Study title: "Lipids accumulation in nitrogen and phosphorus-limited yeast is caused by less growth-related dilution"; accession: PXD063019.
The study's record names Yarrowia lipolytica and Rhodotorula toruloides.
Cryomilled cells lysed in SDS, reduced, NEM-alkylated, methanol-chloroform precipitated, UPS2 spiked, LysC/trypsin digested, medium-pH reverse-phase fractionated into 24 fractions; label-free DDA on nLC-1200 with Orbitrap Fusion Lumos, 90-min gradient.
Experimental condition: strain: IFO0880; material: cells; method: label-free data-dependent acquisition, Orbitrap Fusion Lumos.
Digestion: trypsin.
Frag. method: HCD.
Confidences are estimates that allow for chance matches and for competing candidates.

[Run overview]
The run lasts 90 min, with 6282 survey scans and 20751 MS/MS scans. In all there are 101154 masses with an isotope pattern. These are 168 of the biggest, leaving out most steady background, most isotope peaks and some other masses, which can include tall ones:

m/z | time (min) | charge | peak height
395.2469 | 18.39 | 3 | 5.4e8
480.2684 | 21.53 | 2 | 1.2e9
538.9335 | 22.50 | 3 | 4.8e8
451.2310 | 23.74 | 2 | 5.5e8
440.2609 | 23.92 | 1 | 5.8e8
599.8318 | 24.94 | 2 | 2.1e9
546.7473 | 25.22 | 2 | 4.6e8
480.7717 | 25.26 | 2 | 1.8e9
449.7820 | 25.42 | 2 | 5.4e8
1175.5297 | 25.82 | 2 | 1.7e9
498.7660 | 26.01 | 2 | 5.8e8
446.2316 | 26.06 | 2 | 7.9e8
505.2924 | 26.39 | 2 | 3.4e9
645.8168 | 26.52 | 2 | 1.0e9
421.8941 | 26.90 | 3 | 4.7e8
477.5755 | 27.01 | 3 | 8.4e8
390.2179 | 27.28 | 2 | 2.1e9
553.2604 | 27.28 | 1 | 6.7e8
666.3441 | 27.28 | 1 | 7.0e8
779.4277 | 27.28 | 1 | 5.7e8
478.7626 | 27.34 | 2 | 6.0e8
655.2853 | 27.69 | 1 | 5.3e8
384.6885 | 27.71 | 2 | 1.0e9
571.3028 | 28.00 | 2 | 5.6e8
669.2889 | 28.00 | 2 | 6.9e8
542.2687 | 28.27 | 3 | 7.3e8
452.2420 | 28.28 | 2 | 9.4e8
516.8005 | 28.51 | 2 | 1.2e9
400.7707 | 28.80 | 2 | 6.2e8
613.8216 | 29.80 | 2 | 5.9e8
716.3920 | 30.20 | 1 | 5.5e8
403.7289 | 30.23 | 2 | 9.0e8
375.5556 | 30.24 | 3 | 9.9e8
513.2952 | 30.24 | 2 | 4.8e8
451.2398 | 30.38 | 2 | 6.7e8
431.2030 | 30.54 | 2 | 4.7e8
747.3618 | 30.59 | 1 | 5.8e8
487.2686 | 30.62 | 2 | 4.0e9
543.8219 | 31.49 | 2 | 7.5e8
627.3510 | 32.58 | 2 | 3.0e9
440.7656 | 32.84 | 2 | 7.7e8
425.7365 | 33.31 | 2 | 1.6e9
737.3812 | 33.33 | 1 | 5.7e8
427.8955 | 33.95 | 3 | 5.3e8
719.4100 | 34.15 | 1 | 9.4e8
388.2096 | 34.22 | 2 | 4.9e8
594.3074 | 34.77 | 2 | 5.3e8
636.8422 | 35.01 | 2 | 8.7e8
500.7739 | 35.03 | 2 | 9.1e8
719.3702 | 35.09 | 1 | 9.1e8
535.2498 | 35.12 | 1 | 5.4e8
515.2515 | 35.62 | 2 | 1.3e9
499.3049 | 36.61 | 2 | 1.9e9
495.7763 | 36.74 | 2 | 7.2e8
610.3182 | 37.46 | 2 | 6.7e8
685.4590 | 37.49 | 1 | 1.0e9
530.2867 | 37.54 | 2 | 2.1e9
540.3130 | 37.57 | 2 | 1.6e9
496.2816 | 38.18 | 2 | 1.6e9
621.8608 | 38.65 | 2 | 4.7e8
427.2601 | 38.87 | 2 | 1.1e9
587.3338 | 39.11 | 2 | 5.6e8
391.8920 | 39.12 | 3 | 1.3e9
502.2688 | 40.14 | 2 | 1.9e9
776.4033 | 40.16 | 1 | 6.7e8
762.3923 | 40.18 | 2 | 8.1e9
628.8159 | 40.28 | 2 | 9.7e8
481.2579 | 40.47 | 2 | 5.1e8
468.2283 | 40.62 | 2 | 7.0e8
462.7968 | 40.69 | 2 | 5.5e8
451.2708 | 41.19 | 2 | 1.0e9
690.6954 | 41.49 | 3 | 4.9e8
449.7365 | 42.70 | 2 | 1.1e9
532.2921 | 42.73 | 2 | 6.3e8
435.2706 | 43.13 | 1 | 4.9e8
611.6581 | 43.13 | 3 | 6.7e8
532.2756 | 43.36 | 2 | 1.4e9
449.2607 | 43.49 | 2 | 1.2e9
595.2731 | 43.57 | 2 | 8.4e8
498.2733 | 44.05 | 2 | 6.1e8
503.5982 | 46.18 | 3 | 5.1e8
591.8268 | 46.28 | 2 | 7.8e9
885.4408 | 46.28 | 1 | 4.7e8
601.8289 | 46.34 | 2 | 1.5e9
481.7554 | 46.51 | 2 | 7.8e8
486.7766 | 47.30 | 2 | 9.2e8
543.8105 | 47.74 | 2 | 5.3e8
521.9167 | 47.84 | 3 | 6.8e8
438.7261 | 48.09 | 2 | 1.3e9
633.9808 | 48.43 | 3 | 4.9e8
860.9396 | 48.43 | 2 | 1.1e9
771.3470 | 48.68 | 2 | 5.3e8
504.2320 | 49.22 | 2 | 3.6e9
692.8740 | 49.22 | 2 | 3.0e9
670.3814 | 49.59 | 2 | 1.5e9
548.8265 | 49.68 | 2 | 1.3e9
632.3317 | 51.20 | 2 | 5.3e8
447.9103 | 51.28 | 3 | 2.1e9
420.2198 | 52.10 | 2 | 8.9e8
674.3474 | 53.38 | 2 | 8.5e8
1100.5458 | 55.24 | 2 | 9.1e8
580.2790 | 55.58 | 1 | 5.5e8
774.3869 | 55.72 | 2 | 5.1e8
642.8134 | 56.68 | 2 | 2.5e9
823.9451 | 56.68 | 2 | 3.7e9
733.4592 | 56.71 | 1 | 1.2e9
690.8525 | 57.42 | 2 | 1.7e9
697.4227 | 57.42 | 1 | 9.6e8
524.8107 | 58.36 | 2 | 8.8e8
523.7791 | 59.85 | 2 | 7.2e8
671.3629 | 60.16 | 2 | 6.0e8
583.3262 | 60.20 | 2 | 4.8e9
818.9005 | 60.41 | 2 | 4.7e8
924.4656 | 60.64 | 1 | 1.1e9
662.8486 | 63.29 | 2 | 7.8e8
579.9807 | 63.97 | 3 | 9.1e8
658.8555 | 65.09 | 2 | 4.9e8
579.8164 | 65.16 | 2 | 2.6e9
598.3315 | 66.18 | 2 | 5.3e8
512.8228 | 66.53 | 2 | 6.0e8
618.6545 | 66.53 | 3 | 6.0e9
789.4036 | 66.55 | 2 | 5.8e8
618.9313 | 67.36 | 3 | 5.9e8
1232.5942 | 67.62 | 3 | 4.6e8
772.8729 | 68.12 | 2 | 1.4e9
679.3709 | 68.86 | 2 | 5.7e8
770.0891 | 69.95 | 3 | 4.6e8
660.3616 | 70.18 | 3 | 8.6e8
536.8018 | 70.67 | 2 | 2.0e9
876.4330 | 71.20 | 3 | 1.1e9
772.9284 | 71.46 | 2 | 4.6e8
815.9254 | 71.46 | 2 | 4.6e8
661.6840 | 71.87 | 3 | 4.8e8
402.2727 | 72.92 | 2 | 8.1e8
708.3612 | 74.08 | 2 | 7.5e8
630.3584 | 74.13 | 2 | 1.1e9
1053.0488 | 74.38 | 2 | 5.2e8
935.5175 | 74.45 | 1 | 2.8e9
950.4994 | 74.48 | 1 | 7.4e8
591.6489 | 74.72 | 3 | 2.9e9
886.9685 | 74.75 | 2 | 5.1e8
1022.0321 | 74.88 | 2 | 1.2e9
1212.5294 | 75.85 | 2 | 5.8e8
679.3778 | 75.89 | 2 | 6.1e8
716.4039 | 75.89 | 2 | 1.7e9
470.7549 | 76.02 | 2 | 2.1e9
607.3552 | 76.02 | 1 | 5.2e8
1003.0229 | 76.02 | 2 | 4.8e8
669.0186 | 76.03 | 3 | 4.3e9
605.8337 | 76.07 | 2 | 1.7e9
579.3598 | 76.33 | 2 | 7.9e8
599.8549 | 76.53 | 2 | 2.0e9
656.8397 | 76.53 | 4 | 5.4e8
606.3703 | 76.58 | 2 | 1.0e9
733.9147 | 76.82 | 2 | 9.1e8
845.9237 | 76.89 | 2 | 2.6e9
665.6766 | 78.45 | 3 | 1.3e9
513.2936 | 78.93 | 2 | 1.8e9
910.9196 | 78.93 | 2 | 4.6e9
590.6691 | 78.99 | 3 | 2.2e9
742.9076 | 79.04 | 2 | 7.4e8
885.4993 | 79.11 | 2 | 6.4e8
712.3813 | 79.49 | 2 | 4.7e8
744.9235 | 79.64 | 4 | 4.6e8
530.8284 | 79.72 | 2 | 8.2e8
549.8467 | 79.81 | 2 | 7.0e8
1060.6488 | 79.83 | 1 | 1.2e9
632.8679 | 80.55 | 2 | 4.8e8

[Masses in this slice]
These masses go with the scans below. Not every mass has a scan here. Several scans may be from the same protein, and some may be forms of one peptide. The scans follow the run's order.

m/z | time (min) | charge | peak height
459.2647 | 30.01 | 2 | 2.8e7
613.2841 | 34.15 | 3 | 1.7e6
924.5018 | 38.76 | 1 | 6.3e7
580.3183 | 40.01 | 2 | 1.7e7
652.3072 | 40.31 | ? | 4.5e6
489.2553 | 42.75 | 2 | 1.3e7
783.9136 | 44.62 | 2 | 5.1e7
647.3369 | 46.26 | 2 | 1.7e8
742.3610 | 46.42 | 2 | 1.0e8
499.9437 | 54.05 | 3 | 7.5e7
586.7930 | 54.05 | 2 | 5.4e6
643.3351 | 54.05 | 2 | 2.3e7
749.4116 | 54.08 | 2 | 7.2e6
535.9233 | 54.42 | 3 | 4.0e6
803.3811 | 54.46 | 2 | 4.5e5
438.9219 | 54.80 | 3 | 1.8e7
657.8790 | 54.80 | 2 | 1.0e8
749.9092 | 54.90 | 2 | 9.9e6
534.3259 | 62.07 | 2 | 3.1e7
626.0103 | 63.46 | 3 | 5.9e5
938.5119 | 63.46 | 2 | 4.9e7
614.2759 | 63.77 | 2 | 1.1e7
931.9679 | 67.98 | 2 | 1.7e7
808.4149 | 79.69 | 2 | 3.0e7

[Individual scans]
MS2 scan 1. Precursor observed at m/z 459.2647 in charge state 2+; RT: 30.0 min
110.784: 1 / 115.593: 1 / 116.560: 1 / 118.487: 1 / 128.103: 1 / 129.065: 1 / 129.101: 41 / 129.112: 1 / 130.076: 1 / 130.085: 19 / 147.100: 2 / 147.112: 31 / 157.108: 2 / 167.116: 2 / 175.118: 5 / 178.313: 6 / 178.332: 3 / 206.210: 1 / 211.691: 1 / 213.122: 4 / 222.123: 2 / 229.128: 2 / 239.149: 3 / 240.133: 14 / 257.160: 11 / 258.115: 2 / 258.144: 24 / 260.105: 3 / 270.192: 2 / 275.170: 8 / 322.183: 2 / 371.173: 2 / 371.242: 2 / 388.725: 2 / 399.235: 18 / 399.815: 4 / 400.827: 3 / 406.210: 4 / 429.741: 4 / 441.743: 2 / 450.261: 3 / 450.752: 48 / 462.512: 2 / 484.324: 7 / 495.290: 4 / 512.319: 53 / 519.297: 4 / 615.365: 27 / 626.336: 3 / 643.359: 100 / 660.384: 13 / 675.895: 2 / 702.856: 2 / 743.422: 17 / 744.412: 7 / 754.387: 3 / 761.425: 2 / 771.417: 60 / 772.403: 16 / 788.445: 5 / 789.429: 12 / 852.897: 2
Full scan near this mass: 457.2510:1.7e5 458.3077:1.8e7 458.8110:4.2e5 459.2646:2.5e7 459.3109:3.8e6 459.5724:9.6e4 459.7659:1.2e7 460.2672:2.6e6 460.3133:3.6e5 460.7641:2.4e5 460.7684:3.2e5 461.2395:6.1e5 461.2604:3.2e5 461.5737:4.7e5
Best match: RLELMQK [high]
Peak labels:
ion	m/z
y1 +K	147.112
y2 +Q	275.170
y3 +M	406.210
y4 +L	519.297
y6 +LE	761.425
b2 +RL	270.192
b3 +E	399.235
b4 +L	512.319
b5 +M	643.359
b5++	322.183
b6 +Q	771.417
y1-H2O	129.101
y1-NH3	130.085
y2-H2O	257.160
y2-NH3	258.144
b4-NH3	495.290
b5-NH3	626.336
b6-NH3	754.387
a1	129.112
a3	371.242
a4	484.324
a5	615.365
a6	743.422
prec-H2O++	450.261
prec-NH3++	450.752
int MQ	260.105

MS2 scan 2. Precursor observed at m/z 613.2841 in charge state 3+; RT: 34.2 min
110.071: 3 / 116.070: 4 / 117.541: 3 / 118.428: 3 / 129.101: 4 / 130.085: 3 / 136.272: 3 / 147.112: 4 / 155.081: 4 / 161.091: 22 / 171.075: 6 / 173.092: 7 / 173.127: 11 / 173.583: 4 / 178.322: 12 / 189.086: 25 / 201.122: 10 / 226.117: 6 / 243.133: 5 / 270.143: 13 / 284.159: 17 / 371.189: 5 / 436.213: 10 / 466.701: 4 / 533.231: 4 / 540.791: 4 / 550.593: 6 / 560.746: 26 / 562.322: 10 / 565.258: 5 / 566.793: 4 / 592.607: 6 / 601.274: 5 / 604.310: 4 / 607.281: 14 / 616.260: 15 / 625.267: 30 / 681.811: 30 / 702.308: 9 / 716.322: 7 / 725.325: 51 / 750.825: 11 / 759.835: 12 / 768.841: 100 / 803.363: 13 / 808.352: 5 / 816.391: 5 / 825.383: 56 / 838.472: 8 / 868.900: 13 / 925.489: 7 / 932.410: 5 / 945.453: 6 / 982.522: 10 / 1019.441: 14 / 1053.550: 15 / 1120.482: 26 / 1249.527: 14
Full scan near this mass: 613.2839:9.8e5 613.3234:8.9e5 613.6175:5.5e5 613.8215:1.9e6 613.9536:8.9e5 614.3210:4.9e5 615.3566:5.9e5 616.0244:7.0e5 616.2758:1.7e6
Best match: TSLSSLETSETHESSSR [high]
Peak labels:
ion	m/z
y4	436.213
y5 +E	565.258
y6 +H	702.308
y7 +T	803.363
y8 +E	932.410
y8++	466.701
y9 +S	1019.441
y10 +T	1120.482
y10++	560.746
y11 +E	1249.527
y11++	625.267
y12++ +L	681.811
y13++ +S	725.325
y14++ +S	768.841
y15++ +L	825.383
y15+++	550.593
y16++ +S	868.900
b2 +TS	189.086
y11-H2O++	616.260
y13-H2O++	716.322
y14-H2O++	759.835
b2-H2O	171.075
b3-H2O	284.159
b4-H2O	371.189
a2	161.091
prec-H2O+++	607.281
int SL-CO	173.127
int SL	201.122
int LE	243.133
imm(H)	110.071

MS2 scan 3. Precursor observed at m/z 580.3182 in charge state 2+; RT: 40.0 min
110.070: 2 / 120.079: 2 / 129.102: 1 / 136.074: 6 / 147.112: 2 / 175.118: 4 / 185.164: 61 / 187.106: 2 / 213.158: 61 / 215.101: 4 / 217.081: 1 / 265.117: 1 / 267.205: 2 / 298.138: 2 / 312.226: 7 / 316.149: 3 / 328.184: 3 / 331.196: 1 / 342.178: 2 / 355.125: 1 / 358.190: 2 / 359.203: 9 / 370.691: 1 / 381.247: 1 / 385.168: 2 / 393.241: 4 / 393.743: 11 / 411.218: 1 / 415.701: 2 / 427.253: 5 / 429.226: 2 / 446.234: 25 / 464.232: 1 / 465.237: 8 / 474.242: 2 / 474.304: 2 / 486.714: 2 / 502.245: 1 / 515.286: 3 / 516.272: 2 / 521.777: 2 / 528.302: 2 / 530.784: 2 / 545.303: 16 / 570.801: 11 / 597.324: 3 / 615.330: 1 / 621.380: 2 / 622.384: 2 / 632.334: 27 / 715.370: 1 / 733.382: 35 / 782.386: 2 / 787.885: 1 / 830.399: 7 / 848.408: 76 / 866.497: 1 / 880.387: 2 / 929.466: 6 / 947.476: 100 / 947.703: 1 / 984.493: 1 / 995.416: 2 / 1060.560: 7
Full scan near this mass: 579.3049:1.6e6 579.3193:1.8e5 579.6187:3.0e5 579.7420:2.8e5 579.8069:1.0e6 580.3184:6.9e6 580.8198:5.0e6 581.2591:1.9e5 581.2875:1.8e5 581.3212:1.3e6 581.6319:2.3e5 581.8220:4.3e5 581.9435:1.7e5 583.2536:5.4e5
Best match: VLVDTSVSPSR [high]
Peak labels:
ion	m/z
y1 +R	175.118
y3 +PS	359.203
y4 +S	446.234
y5 +V	545.303
y6 +S	632.334
y7 +T	733.382
y8 +D	848.408
y9 +V	947.476
y9++	474.242
y10 +L	1060.560
y10++	530.784
b2 +VL	213.158
b3 +V	312.226
b4 +D	427.253
b5 +T	528.302
b6 +S	615.330
y3-NH3	342.178
y7-H2O	715.370
y7-H2O++	358.190
y8-H2O	830.399
y8-H2O++	415.701
y9-H2O	929.466
y9-H2O++	465.237
y10-H2O++	521.777
b6-H2O	597.324
a2	185.164
int SV	187.106
int VD	215.101
int DT	217.081
int VDT-H2O	298.138
int VDT	316.149
int LVD	328.184

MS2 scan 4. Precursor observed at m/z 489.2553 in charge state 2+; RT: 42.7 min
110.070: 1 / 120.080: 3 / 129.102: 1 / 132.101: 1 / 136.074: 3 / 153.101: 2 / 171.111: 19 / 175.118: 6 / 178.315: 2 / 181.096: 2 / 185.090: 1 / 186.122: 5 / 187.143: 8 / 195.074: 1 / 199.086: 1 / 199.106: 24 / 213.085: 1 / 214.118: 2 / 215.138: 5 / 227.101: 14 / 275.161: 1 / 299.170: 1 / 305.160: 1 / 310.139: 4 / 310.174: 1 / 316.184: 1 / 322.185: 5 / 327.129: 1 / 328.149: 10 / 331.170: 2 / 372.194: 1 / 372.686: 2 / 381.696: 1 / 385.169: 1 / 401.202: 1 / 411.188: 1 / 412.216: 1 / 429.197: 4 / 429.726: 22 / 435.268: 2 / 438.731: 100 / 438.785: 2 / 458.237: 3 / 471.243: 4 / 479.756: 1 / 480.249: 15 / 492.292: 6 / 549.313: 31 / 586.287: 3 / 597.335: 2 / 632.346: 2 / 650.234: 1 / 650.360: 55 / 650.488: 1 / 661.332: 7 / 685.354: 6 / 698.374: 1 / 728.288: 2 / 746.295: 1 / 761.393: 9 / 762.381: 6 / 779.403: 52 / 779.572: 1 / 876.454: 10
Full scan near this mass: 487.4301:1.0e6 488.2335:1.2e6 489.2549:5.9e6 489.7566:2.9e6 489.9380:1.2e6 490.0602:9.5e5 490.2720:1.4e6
Best match: TPETGGLFR [high]
Peak labels:
ion	m/z
y1 +R	175.118
y2 +F	322.185
y3 +L	435.268
y4 +G	492.292
y5 +G	549.313
y5++	275.161
y6 +T	650.360
y7 +E	779.403
y8 +P	876.454
y8++	438.731
b2 +TP	199.106
b3 +E	328.149
b4 +T	429.197
y2-NH3	305.160
y6-H2O	632.346
y7-H2O	761.393
y7-NH3	762.381
y7-NH3++	381.696
y8-H2O++	429.726
b2-H2O	181.096
b3-H2O	310.139
b4-H2O	411.188
a2	171.111
a4	401.202
prec-H2O++	480.249
int PE	227.101
int PETG	385.169
imm(F)	120.080

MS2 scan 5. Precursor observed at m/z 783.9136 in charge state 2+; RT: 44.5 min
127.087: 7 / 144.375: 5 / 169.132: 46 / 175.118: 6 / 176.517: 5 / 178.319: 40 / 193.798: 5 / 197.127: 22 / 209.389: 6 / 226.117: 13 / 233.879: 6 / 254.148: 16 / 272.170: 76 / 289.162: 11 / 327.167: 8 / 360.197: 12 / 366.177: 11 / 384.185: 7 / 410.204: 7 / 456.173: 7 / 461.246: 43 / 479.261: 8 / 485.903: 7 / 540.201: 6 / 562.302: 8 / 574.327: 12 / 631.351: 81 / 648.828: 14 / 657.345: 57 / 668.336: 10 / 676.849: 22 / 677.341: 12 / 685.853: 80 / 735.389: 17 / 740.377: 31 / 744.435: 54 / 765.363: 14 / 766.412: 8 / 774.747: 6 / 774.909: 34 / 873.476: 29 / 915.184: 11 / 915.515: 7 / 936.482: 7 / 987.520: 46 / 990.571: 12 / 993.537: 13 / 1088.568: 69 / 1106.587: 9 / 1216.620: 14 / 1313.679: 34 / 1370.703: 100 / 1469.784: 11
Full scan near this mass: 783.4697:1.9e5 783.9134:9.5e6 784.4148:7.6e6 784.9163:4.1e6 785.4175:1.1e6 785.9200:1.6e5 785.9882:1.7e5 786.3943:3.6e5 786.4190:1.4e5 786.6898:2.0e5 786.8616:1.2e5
Best match: PVGPQTNEIGITANR [high]
Peak labels:
ion	m/z
y1 +R	175.118
y2 +N	289.162
y3 +A	360.197
y4 +T	461.246
y5 +I	574.327
y6 +G	631.351
y7 +I	744.435
y8 +E	873.476
y9 +N	987.520
y10 +T	1088.568
y11 +Q	1216.620
y12 +P	1313.679
y12++	657.345
y13 +G	1370.703
y13++	685.853
y14 +V	1469.784
y14++	735.389
b2 +PV	197.127
b3 +G	254.148
b5 +PQ	479.261
b9	936.482
b11 +GI	1106.587
y12-NH3++	648.828
y13-H2O++	676.849
y13-NH3++	677.341
b6-H2O	562.302
a2	169.132
prec-H2O++	774.909
int PQ	226.117
int PQT	327.167
int GPQT	384.185

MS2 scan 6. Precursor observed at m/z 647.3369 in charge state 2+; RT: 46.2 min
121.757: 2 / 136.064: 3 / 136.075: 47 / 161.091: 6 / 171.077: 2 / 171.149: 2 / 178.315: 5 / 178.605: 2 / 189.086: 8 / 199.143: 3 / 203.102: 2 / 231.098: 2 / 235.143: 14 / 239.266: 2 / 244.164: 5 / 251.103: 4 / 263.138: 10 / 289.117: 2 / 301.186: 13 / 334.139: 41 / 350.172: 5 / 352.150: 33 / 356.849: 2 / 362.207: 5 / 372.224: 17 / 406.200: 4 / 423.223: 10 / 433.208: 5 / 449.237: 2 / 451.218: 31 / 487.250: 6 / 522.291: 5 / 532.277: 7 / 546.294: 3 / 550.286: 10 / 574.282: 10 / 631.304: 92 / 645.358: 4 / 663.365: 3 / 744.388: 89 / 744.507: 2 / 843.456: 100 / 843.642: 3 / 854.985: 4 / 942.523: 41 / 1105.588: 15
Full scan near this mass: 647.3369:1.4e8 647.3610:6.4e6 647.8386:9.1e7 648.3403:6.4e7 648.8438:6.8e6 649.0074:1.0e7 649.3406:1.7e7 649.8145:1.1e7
Best match: TSYVVLGSDAGPK [high]
Peak labels:
ion	m/z
y2 +PK	244.164
y3 +G	301.186
y4 +A	372.224
y5 +D	487.250
y6 +S	574.282
y7 +G	631.304
y8 +L	744.388
y9 +V	843.456
y10 +V	942.523
y11 +Y	1105.588
b2 +TS	189.086
b3 +Y	352.150
b4 +V	451.218
b5 +V	550.286
b6 +L	663.365
b2-H2O	171.077
b3-H2O	334.139
b4-H2O	433.208
b5-H2O	532.277
b6-H2O	645.358
a2	161.091
a4	423.223
a5	522.291
int VV-CO	171.149
int VV	199.143
int YV-CO	235.143
int SY	251.103
int YV	263.138
int SYV	350.172
int YVV	362.207
int SYVV	449.237
imm(Y)	136.075

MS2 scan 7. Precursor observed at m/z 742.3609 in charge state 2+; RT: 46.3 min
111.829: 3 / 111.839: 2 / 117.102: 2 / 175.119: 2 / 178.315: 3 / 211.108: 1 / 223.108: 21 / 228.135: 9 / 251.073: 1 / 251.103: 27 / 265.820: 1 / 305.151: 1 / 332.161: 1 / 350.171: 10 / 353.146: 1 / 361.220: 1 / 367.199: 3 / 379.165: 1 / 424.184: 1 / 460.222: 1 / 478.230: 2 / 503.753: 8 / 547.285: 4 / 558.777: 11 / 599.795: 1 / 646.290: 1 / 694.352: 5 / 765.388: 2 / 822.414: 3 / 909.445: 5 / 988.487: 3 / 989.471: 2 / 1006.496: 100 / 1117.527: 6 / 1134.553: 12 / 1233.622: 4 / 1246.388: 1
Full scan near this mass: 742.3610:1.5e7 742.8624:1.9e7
Best match: none found

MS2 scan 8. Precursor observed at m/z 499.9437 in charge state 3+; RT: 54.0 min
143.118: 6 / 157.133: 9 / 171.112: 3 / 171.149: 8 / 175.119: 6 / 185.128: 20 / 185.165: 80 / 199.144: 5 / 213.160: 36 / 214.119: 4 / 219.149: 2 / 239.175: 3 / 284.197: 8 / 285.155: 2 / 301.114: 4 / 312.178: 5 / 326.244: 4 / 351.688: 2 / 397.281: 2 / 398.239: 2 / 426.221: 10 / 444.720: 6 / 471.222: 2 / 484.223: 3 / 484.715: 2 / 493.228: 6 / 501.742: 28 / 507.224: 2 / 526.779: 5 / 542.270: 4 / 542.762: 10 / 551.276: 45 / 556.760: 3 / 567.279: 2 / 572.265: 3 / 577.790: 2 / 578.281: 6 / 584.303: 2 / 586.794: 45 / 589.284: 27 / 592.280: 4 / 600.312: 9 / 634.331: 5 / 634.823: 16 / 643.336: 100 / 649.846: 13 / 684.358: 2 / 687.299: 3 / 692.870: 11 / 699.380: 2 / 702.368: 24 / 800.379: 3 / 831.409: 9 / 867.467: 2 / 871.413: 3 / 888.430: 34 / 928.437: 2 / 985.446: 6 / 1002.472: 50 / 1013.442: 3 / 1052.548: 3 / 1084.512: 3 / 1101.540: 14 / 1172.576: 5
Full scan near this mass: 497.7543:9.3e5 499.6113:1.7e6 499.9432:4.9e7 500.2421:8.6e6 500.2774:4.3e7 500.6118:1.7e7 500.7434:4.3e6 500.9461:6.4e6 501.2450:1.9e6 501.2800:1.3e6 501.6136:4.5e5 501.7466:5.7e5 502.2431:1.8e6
Best match: LVLAVNGEIYNHR [high]
Peak labels:
ion	m/z
y1 +R	175.119
y2 +H	312.178
y3 +N	426.221
y4 +Y	589.284
y5 +I	702.368
y5++	351.688
y6 +E	831.409
y7 +G	888.430
y7++	444.720
y8 +N	1002.472
y8++	501.742
y9 +V	1101.540
y9++	551.276
y10 +A	1172.576
y10++	586.794
y11++ +L	643.336
y12++ +V	692.870
b2 +LV	213.160
b3 +L	326.244
b4 +A	397.281
y7-NH3	871.413
y8-NH3	985.446
y8-NH3++	493.228
y9-NH3	1084.512
y9-H2O++	542.270
y9-NH3++	542.762
y10-H2O++	577.790
y10-NH3++	578.281
y11-H2O++	634.331
y11-NH3++	634.823
y12-NH3++	684.358
a2	185.165
int AV-CO	143.118
int LA-CO	157.133
int AV	171.112
int LA	185.128
int VN	214.119
int VLA	284.197
int AVN	285.155
int NGE	301.114
int LAVN	398.239

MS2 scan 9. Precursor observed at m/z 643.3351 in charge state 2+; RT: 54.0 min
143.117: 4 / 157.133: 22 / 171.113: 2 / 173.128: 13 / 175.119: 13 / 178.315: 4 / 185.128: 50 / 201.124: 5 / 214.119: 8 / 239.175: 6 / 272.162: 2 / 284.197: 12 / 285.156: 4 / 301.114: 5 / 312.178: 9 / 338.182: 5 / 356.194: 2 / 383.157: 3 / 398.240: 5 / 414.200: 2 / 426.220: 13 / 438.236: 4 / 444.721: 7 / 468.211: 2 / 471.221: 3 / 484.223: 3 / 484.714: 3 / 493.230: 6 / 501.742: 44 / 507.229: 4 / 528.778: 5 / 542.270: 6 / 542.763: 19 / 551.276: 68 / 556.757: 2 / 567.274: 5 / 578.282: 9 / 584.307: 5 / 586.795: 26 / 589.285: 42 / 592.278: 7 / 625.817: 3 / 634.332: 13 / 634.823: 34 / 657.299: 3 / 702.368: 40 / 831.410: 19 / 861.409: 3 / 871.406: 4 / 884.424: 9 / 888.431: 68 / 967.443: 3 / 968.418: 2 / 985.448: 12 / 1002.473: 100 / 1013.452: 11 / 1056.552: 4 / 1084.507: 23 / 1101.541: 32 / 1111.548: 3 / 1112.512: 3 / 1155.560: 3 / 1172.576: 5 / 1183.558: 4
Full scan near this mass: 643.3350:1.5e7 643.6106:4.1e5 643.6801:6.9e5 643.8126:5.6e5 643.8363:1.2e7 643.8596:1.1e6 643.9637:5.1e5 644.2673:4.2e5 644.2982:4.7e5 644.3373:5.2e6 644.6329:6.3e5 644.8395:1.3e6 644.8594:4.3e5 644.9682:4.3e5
Against scan 8, this peptide measures about 212.15 Da lighter. The two peak together, so the shorter may have broken off the longer in the ion source. The peaks in common include scan 8's y7, y7++, y8, y8++, y9, y9++, y10 and y10++. Shifted by that mass: that scan's b4 to 185.128 (b2 here).
Best match: LAVNGEIYNHR [high]
Peak labels:
ion	m/z
y1 +R	175.119
y2 +H	312.178
y3 +N	426.220
y4 +Y	589.285
y5 +I	702.368
y6 +E	831.410
y7 +G	888.431
y7++	444.721
y8 +N	1002.473
y8++	501.742
y9 +V	1101.541
y9++	551.276
y10 +A	1172.576
y10++	586.795
b2 +LA	185.128
b3 +V	284.197
b4 +N	398.240
b6 +GE	584.307
b10	1111.548
y7-NH3	871.406
y8-NH3	985.448
y8-NH3++	493.230
y9-NH3	1084.507
y9-H2O++	542.270
y9-NH3++	542.763
y10-NH3	1155.560
y10-NH3++	578.282
b5-NH3	438.236
b6-NH3	567.274
a2	157.133
prec-H2O++	634.332
prec-NH3++	634.823
int AV-CO	143.117
int AV	171.113
int VN	214.119
int AVN	285.156
int NGE	301.114
int NGEI	414.200

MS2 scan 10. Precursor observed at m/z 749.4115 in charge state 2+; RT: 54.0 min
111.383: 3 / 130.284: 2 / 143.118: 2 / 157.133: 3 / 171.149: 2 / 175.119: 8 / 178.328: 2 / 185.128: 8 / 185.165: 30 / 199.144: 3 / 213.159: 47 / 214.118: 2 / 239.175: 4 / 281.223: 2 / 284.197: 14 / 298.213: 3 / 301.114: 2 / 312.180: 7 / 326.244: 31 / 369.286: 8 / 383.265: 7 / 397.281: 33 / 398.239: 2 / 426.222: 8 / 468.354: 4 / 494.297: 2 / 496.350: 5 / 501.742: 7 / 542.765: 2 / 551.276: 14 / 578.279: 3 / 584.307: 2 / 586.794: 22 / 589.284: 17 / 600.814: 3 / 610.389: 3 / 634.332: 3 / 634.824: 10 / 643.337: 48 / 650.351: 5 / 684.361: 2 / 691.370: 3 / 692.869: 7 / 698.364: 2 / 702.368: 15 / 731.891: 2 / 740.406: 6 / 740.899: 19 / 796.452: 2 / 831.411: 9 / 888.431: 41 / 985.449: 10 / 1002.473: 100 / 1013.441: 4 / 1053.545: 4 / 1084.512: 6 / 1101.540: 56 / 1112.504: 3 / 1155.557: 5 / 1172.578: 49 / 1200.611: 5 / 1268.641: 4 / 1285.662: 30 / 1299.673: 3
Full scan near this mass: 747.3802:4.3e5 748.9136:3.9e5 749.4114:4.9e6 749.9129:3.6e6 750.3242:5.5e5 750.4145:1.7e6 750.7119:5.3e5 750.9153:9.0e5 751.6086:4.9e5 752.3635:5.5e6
The same neutral mass as scan 8, in a different charge state and at about the same time. Shared peaks include that scan's y8, y8++, y9, y9++, y10, y10++, y11++ and y12++.
Best match: LVLAVNGEIYNHR [high]
Peak labels:
ion	m/z
y1 +R	175.119
y2 +H	312.180
y3 +N	426.222
y4 +Y	589.284
y5 +I	702.368
y6 +E	831.411
y7 +G	888.431
y8 +N	1002.473
y8++	501.742
y9 +V	1101.540
y9++	551.276
y10 +A	1172.578
y10++	586.794
y11 +L	1285.662
y11++	643.337
y12++ +V	692.869
b2 +LV	213.159
b3 +L	326.244
b4 +A	397.281
b5 +V	496.350
b6 +N	610.389
b8 +GE	796.452
y8-NH3	985.449
y9-NH3	1084.512
y9-NH3++	542.765
y10-NH3	1155.557
y10-NH3++	578.279
y11-NH3	1268.641
y11-H2O++	634.332
y11-NH3++	634.824
y12-NH3++	684.361
a2	185.165
a4	369.286
a5	468.354
prec-H2O++	740.406
prec-NH3++	740.899
int LA-CO	157.133
int LA	185.128
int VN	214.118
int VLA	284.197
int NGE	301.114
int VLAV	383.265
int LAVN	398.239

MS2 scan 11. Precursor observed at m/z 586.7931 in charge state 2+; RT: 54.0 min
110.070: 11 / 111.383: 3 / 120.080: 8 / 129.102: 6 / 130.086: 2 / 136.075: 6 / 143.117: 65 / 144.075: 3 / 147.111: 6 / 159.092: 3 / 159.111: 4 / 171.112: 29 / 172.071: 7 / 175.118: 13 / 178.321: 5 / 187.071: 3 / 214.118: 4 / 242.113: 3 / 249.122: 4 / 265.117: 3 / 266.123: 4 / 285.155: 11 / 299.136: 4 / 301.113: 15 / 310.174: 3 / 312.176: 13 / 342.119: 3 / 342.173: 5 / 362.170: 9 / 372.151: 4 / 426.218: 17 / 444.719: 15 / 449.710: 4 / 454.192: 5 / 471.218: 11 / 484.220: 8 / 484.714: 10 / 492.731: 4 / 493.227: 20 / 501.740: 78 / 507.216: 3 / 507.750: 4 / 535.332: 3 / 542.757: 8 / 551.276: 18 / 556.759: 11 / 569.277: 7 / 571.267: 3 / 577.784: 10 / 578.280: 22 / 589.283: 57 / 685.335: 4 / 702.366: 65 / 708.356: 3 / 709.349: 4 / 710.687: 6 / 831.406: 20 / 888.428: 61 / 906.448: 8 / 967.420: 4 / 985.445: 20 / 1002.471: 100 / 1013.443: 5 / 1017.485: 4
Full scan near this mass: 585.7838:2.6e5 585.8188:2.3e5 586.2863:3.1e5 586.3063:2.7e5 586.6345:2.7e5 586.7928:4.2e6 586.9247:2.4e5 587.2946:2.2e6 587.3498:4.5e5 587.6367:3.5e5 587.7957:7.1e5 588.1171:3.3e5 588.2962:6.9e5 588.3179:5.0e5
Against scan 9, this peptide measures about 113.08 Da lighter. The two peak together, so the shorter may have broken off the longer in the ion source. Recurring here: scan 9's y4, y5, y6, y7, y7++, y8, y8++ and y9++. Shifted by that mass: that scan's b3 to 171.112 (b2 here), b4 to 285.155 (b3 here), b6 to 471.218 (b5 here).
Best match: AVNGEIYNHR [high]
Peak labels:
ion	m/z
y1 +R	175.118
y2 +H	312.176
y3 +N	426.218
y4 +Y	589.283
y5 +I	702.366
y6 +E	831.406
y7 +G	888.428
y7++	444.719
y8 +N	1002.471
y8++	501.740
y9++ +V	551.276
b2 +AV	171.112
b3 +N	285.155
b4 +G	342.173
b5 +E	471.218
y4-H2O	571.267
y5-NH3	685.335
y8-NH3	985.445
y8-H2O++	492.731
y8-NH3++	493.227
y9-NH3++	542.757
b5-NH3	454.192
a2	143.117
prec-H2O++	577.784
prec-NH3++	578.280
int NG-CO	144.075
int NG	172.071
int GE	187.071
int VN	214.118
int NGE	301.113
imm(H)	110.070
imm(Y)	136.075

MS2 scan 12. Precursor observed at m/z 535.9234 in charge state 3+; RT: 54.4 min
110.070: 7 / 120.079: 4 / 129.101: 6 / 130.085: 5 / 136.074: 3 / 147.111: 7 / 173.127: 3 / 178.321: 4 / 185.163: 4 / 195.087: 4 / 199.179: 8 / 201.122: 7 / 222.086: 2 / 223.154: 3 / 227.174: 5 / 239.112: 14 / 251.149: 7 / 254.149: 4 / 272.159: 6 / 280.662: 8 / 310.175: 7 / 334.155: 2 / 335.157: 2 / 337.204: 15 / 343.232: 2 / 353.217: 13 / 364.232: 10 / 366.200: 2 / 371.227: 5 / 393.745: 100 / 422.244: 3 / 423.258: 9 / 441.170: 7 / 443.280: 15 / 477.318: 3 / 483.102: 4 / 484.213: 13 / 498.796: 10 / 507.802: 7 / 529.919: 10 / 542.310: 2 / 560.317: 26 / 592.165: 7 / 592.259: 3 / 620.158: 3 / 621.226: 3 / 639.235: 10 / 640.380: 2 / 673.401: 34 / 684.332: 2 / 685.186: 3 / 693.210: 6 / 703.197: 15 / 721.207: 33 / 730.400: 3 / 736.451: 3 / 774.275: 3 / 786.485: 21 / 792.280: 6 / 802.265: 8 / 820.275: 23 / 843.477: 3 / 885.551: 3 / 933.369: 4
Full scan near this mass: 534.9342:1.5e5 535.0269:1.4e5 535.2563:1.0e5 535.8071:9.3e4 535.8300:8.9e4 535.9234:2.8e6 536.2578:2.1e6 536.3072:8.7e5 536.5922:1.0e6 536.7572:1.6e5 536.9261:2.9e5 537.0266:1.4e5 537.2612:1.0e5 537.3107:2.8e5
Best match: THSDC(+47.98)EVILHLYK [fairly high]
Peak labels:
ion	m/z
y1 +K	147.111
y2 +Y	310.175
y3 +L	423.258
y4 +H	560.317
y4++	280.662
y5 +L	673.401
y5++	337.204
y6 +I	786.485
y6++	393.745
y7 +V	885.551
y7++	443.280
y8++ +E	507.802
y11++ +SDC(+47.98)	684.332
b2 +TH	239.112
b4 +SD	441.170
b5 +C(+47.98)	592.165
b6 +E	721.207
b7 +V	820.275
b10++ +ILH	592.259
y1-H2O	129.101
y1-NH3	130.085
y4-H2O	542.310
y8-H2O++	498.796
b6-H2O	703.197
b7-H2O	802.265
a6	693.210
a7	792.280
prec-H2O+++	529.919
int IL-CO	199.179
int LH-CO	223.154
int IL	227.174
int LH	251.149
int ILH	364.232
int ILHL	477.318
int SDC(+47.98)E	483.102
imm(H)	110.070
imm(Y)	136.074

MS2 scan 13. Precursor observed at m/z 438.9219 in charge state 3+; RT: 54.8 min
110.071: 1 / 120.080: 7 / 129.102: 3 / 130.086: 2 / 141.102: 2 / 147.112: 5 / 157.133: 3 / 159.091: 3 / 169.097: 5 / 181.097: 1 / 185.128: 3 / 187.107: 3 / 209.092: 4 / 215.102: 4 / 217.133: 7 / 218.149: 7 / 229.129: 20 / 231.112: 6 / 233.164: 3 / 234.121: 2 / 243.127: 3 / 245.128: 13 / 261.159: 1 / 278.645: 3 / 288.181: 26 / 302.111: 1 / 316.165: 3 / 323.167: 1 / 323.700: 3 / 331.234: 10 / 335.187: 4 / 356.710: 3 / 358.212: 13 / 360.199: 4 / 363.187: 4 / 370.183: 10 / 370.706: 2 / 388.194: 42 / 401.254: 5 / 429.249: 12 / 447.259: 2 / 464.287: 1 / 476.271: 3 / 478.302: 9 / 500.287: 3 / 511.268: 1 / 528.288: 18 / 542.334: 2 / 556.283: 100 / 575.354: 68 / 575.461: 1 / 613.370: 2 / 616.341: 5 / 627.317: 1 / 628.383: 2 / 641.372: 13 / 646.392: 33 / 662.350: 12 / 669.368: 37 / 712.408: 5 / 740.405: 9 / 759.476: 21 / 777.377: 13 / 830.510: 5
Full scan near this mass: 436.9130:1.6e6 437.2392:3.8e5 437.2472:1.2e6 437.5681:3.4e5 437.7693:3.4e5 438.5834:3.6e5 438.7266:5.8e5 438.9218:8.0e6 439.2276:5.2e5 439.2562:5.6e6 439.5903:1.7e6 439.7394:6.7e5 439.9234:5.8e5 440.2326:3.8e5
Best match: RGSSPALAPFLAK [high]
Peak labels:
ion	m/z
y1 +K	147.112
y2 +A	218.149
y3 +L	331.234
y4 +F	478.302
y5 +P	575.354
y5++	288.181
y6 +A	646.392
y6++	323.700
y7 +L	759.476
y8 +A	830.510
y9++ +P	464.287
b4	388.194
b5++ +P	243.127
b6 +A	556.283
b6++	278.645
b7 +L	669.368
b7++	335.187
b8 +A	740.405
b8++	370.706
y1-H2O	129.102
y1-NH3	130.086
b4-H2O	370.183
b5-H2O++	234.121
a4	360.199
a6	528.288
a7	641.372
a8	712.408
int PA-CO	141.102
int AL-CO	157.133
int PA	169.097
int AL	185.128
int PF-CO	217.133
int FL-CO	233.164
int PF	245.128
int FL	261.159
int APF	316.165
int PFL	358.212
int LAPF	429.249
imm(F)	120.080

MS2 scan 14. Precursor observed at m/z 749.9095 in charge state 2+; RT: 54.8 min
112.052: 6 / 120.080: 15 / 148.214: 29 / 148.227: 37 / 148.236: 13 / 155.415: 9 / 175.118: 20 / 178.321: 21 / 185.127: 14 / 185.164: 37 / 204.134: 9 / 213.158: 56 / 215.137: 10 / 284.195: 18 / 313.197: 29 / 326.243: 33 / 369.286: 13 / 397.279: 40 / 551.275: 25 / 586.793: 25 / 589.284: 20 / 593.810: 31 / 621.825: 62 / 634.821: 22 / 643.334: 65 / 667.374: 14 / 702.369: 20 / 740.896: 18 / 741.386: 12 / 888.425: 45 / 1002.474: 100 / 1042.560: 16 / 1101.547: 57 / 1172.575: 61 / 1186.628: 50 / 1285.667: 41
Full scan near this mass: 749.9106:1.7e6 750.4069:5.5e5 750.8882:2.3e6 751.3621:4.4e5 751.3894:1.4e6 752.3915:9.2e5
Best match: LVLAVNGEIYNHR at M+1 [high]
Peak labels:
ion	m/z
y1 +R	175.118
y4 +YNH	589.284
y5 +I	702.369
y7 +GE	888.425
y8 +N	1002.474
y9 +V	1101.547
y9++	551.275
y10 +A	1172.575
y10++	586.793
y11 +L	1285.667
y11++	643.334
b2 +LV	213.158
b3 +L	326.243
b4 +A	397.279
b11	1186.628
y11-NH3++	634.821
a2	185.164
a4	369.286
prec-NH3++	740.896
int LA	185.127
int VLA	284.195

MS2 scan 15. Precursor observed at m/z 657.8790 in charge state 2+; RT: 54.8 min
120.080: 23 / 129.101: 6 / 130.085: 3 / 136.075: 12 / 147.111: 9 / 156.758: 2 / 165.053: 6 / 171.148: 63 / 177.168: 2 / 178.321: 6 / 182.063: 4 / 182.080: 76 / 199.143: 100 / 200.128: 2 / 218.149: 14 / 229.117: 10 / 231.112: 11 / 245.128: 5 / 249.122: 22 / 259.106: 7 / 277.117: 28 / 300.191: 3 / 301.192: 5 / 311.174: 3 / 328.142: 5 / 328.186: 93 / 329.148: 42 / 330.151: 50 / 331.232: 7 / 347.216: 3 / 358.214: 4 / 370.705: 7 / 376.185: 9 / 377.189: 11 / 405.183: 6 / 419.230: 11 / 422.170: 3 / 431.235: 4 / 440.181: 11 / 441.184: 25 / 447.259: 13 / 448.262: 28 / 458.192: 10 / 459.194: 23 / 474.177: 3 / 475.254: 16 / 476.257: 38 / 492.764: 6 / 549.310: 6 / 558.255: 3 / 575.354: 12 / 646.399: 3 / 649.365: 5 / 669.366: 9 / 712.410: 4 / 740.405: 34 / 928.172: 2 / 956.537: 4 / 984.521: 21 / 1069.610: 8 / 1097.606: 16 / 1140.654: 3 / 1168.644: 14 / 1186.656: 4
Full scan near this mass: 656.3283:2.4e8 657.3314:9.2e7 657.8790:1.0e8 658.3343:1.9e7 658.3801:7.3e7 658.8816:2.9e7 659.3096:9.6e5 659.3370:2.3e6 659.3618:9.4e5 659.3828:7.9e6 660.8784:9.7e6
The same neutral mass as scan 13, at another charge and at about the same time. Shared peaks include that scan's b7, b8, b8++, y1, y2, y3 and y5.
Best match: RGSSPALAPFLAK [high]
Peak labels:
ion	m/z
y1 +K	147.111
y2 +A	218.149
y3 +L	331.232
y5 +PF	575.354
b7	669.366
b8 +A	740.405
b8++	370.705
b9++ +P	419.230
b10 +F	984.521
b10++	492.764
b11 +L	1097.606
b11++	549.310
b12 +A	1168.644
y1-H2O	129.101
y1-NH3	130.085
a8	712.410
a11	1069.610
a12	1140.654
prec-NH3++	649.365
int PFL	358.214
imm(F)	120.080

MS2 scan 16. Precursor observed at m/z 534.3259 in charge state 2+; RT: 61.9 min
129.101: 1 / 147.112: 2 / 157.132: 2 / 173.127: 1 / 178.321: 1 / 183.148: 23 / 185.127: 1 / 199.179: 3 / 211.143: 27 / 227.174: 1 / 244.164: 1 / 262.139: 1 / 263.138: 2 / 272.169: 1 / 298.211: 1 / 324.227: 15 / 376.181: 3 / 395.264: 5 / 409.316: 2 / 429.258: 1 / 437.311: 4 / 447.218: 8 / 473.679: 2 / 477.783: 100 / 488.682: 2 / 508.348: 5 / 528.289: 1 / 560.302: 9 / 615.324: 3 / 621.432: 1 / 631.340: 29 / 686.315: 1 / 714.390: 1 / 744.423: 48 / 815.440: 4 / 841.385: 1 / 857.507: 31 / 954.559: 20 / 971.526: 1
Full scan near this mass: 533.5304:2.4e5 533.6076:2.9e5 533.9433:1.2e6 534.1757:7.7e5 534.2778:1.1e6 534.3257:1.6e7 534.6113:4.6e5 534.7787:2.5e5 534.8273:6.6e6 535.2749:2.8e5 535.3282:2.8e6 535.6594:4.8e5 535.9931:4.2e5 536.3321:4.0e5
Best match: IPIIAIANDK [high]
Peak labels:
ion	m/z
y1 +K	147.112
y2 +D	262.139
y3 +N	376.181
y4 +A	447.218
y5 +I	560.302
y6 +A	631.340
y7 +I	744.423
y8 +I	857.507
y8++	429.258
y9 +P	954.559
y9++	477.783
b2 +IP	211.143
b3 +I	324.227
b4 +I	437.311
b5 +A	508.348
b6 +I	621.432
y1-H2O	129.101
a2	183.148
a4	409.316
int IA-CO	157.132
int IA	185.127
int II-CO	199.179
int II	227.174
int IIA	298.211
int PIIA	395.264

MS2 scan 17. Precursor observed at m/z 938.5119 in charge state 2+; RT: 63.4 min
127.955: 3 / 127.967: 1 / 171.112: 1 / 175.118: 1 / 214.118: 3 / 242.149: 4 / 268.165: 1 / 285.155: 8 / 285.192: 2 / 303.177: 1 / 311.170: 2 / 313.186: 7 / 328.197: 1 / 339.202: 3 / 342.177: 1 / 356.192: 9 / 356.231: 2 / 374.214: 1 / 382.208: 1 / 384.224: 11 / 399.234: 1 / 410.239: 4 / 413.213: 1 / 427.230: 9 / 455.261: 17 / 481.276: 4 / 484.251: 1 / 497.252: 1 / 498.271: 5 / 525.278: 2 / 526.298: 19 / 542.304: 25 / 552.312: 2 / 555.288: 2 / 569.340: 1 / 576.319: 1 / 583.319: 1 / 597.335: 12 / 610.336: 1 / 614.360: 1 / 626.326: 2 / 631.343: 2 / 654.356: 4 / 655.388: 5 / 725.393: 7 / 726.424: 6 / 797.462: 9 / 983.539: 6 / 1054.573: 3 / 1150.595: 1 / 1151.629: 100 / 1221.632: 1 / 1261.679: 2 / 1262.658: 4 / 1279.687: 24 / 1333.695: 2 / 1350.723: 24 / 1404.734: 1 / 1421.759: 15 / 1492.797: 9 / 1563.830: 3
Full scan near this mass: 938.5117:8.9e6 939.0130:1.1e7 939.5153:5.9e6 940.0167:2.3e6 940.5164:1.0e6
Best match: AVAAAAAAQPAWAALPAAQR [high]
Peak labels:
ion	m/z
y1 +R	175.118
y2 +Q	303.177
y3 +A	374.214
y5 +PA	542.304
y6 +L	655.388
y7 +A	726.424
y8 +A	797.462
y9 +W	983.539
y10 +A	1054.573
y11 +P	1151.629
y11++	576.319
y12 +Q	1279.687
y13 +A	1350.723
y14 +A	1421.759
y15 +A	1492.797
y16 +A	1563.830
b2 +AV	171.112
b3 +A	242.149
b4 +A	313.186
b5 +A	384.224
b6 +A	455.261
b7 +A	526.298
b8 +A	597.335
b9 +Q	725.393
b13	1150.595
b14 +A	1221.632
y5-NH3	525.278
y12-NH3	1262.658
y13-NH3	1333.695
y14-NH3	1404.734
a4	285.192
a5	356.231
a8	569.340
int AAA	214.118
int AAAA	285.155
int AAAQ	342.177
int PAWAA	497.252
int PAWAAL	610.336

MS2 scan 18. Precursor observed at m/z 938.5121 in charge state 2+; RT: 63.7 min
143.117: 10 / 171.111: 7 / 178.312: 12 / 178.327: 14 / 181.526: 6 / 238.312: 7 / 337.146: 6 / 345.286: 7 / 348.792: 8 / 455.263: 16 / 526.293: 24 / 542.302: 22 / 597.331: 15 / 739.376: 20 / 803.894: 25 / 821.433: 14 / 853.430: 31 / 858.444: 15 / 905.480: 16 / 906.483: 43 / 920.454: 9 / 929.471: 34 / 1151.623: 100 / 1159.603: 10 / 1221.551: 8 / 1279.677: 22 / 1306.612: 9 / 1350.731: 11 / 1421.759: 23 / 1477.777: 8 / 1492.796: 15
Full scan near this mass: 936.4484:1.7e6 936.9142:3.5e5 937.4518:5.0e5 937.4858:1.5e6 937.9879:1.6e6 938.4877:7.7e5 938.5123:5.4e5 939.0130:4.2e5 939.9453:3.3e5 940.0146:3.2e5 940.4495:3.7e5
Same precursor as scan 17 and at about the same time. Shared peaks include that scan's b7, b8, y5, y11, y12, y13, y14 and y15.
Best match: AVAAAAAAQPAWAALPAAQR [fairly high]
Peak labels:
ion	m/z
y5	542.302
y11	1151.623
y12 +Q	1279.677
y13 +A	1350.731
y14 +A	1421.759
y15 +A	1492.796
b2 +AV	171.111
b6	455.263
b7 +A	526.293
b8 +A	597.331
a2	143.117

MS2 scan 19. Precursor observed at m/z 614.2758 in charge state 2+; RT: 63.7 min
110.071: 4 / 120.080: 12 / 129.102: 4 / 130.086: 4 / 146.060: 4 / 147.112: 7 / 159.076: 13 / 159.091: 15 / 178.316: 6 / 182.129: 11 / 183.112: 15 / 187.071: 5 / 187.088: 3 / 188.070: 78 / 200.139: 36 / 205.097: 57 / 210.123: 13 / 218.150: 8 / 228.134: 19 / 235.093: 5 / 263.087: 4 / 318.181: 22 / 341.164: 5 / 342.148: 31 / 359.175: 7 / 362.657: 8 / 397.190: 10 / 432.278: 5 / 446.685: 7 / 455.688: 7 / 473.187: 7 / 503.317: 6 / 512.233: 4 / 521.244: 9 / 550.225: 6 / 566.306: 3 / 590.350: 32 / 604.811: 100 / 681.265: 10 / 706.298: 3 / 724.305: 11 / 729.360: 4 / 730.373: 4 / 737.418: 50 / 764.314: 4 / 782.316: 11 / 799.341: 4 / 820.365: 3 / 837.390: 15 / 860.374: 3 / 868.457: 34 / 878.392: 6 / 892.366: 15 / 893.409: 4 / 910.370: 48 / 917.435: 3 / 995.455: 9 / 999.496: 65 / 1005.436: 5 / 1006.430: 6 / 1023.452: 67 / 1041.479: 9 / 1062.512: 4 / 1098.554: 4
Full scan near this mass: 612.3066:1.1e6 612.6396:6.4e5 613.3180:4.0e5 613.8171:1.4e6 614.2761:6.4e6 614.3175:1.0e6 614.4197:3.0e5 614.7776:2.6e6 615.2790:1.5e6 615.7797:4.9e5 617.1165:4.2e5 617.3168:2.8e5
Best match: DAPEHMTQLW [high]
Peak labels:
ion	m/z
y1 +W	205.097
y2 +L	318.181
y8	1041.479
y8++	521.244
b2 +DA	187.071
b5 +PEH	550.225
b6 +M	681.265
b7 +T	782.316
b8 +Q	910.370
b8++	455.688
b9 +L	1023.452
b9++	512.233
y1-H2O	187.088
b8-H2O	892.366
b8-H2O++	446.685
b9-H2O	1005.436
b9-NH3	1006.430
a2	159.076
a9	995.455
int PEHMTQ	724.305
imm(H)	110.071
imm(W)	159.091

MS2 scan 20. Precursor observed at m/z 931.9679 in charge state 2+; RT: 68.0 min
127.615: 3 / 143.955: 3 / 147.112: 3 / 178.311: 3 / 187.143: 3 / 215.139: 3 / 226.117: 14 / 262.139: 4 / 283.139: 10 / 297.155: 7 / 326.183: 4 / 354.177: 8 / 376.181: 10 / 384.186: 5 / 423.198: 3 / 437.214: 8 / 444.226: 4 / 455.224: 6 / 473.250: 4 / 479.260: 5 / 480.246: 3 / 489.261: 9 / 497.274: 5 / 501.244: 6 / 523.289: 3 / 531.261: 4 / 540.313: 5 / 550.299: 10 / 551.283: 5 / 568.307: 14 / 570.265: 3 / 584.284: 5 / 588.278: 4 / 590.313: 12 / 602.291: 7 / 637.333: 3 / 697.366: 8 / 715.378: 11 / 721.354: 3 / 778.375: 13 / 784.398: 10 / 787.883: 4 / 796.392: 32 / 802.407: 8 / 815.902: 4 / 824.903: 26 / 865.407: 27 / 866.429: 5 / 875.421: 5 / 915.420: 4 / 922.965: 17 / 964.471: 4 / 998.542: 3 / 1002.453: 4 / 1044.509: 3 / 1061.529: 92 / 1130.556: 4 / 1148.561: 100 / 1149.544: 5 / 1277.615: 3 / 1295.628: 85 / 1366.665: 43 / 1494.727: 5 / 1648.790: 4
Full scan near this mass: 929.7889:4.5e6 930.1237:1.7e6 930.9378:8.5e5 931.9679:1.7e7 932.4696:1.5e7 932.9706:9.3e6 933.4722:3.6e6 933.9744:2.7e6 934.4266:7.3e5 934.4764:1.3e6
Best match: LTGPQAFSPVSGMTLNDK [high]
Peak labels:
ion	m/z
y1 +K	147.112
y2 +D	262.139
y3 +N	376.181
y4 +L	489.261
y5 +T	590.313
y6 +M	721.354
y7 +G	778.375
y8 +S	865.407
y9 +V	964.471
y10 +P	1061.529
y10++	531.261
y11 +S	1148.561
y12 +F	1295.628
y13 +A	1366.665
y14 +Q	1494.727
y15++ +P	796.392
y16 +G	1648.790
y16++	824.903
y17++ +T	875.421
b2 +LT	215.139
b5 +GPQ	497.274
b6 +A	568.307
b7 +F	715.378
b8 +S	802.407
y10-NH3	1044.509
y11-H2O	1130.556
y12-H2O	1277.615
y15-NH3++	787.883
y16-H2O++	815.902
y17-H2O++	866.429
b5-H2O	479.260
b5-NH3	480.246
b6-H2O	550.299
b6-NH3	551.283
b7-H2O	697.366
b8-H2O	784.398
a2	187.143
a6	540.313
prec-H2O++	922.965
int PQ	226.117
int GPQ	283.139
int PQA	297.155
int GPQA	354.177
int TGPQ	384.186
int PQAF	444.226

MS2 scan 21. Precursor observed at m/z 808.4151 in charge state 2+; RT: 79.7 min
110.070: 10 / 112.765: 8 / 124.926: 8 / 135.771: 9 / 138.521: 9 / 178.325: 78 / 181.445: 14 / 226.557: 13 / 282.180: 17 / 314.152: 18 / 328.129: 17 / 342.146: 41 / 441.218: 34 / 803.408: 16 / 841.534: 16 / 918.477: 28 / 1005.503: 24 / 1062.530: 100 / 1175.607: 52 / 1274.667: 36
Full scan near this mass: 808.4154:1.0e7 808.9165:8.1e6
Best match: IC(+125.05)VIGSGSWGTALAR [fairly high]
Peak labels:
ion	m/z
y9	918.477
y10 +S	1005.503
y11 +G	1062.530
y12 +I	1175.607
y13 +V	1274.667
b2 +IC(+125.05)	342.146
b3 +V	441.218
a2	314.152
int C(+125.05)V	328.129

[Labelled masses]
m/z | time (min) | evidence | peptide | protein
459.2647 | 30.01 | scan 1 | RLELMQK | Replication factor C subunit 1 (A0A2T0A8I2)
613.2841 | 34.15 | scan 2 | TSLSSLETSETHESSSR | Proteophosphoglycan ppg4 (A0A2T0AF23)
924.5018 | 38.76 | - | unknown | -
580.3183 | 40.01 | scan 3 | VLVDTSVSPSR | asparagine synthase (glutamine-hydrolyzing) (A0A2T0A6F3)
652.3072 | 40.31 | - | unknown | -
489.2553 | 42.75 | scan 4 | TPETGGLFR | Proteophosphoglycan ppg4 (A0A2T0AF23)
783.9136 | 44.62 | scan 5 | PVGPQTNEIGITANR | Aldehyde/histidinol dehydrogenase (A0A0K3CMN4)
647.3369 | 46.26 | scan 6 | TSYVVLGSDAGPK | Replication factor C subunit 1 (A0A2T0A8I2)
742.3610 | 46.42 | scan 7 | unknown | -
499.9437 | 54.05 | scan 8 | LVLAVNGEIYNHR | asparagine synthase (glutamine-hydrolyzing) (A0A2T0A6F3)
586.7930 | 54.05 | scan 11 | AVNGEIYNHR | asparagine synthase (glutamine-hydrolyzing) (A0A2T0A6F3)
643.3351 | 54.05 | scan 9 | LAVNGEIYNHR | asparagine synthase (glutamine-hydrolyzing) (A0A2T0A6F3)
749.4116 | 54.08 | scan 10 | LVLAVNGEIYNHR | asparagine synthase (glutamine-hydrolyzing) (A0A2T0A6F3)
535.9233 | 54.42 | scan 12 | THSDC(+47.98)EVILHLYK | asparagine synthase (glutamine-hydrolyzing) (A0A2T0A6F3)
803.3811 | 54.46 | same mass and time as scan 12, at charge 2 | THSDC(+47.98)EVILHLYK | asparagine synthase (glutamine-hydrolyzing) (A0A2T0A6F3)
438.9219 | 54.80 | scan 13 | RGSSPALAPFLAK | Glycerol-3-phosphate dehydrogenase [NAD(+)] (A0A0K3CC60)
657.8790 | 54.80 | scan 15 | RGSSPALAPFLAK | Glycerol-3-phosphate dehydrogenase [NAD(+)] (A0A0K3CC60)
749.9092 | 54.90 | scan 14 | LVLAVNGEIYNHR at M+1 | asparagine synthase (glutamine-hydrolyzing) (A0A2T0A6F3)
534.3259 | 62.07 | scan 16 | IPIIAIANDK | Replication factor C subunit 1 (A0A2T0A8I2)
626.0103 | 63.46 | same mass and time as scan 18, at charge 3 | AVAAAAAAQPAWAALPAAQR | Aldehyde/histidinol dehydrogenase (A0A0K3CMN4)
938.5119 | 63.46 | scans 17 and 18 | AVAAAAAAQPAWAALPAAQR | Aldehyde/histidinol dehydrogenase (A0A0K3CMN4)
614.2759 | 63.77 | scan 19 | DAPEHMTQLW | Replication factor C subunit 1 (A0A2T0A8I2)
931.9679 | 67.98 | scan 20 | LTGPQAFSPVSGMTLNDK | Replication factor C subunit 1 (A0A2T0A8I2)
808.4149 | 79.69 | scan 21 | IC(+125.05)VIGSGSWGTALAR | Glycerol-3-phosphate dehydrogenase [NAD(+)] (A0A0K3CC60)

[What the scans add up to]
- Scans 1, 6, 16, 19 and 20: 5 peptides of Replication factor C subunit 1 (AAT19DRAFT_14680, A0A2T0A8I2). These scans cover residues 227-239, 296-305, 461-470, 570-587 and 626-632 of its 944 residues.
- Scans 2 and 4: 2 peptides of Proteophosphoglycan ppg4 (AAT19DRAFT_12011, A0A2T0AF23). These scans cover residues 323-331 and 837-853 of its 2069 residues.
- Scans 3, 8, 9, 10, 11, 12 and 14: 5 peptides of asparagine synthase (glutamine-hydrolyzing) (AAT19DRAFT_15137, A0A2T0A6F3). These scans cover residues 71-83, 97-109 and 126-136 of its 605 residues.
- Scans 5, 17 and 18: 2 peptides of Aldehyde/histidinol dehydrogenase (FGENESH: predicted gene_15.61, A0A0K3CMN4). These scans cover residues 49-68 and 97-111 of its 481 residues.
- Scans 13, 15 and 21: 2 peptides of Glycerol-3-phosphate dehydrogenase [NAD(+)] (FGENESH: predicted gene_6.87, A0A0K3CC60). These scans cover residues 126-138 and 153-167 of its 494 residues.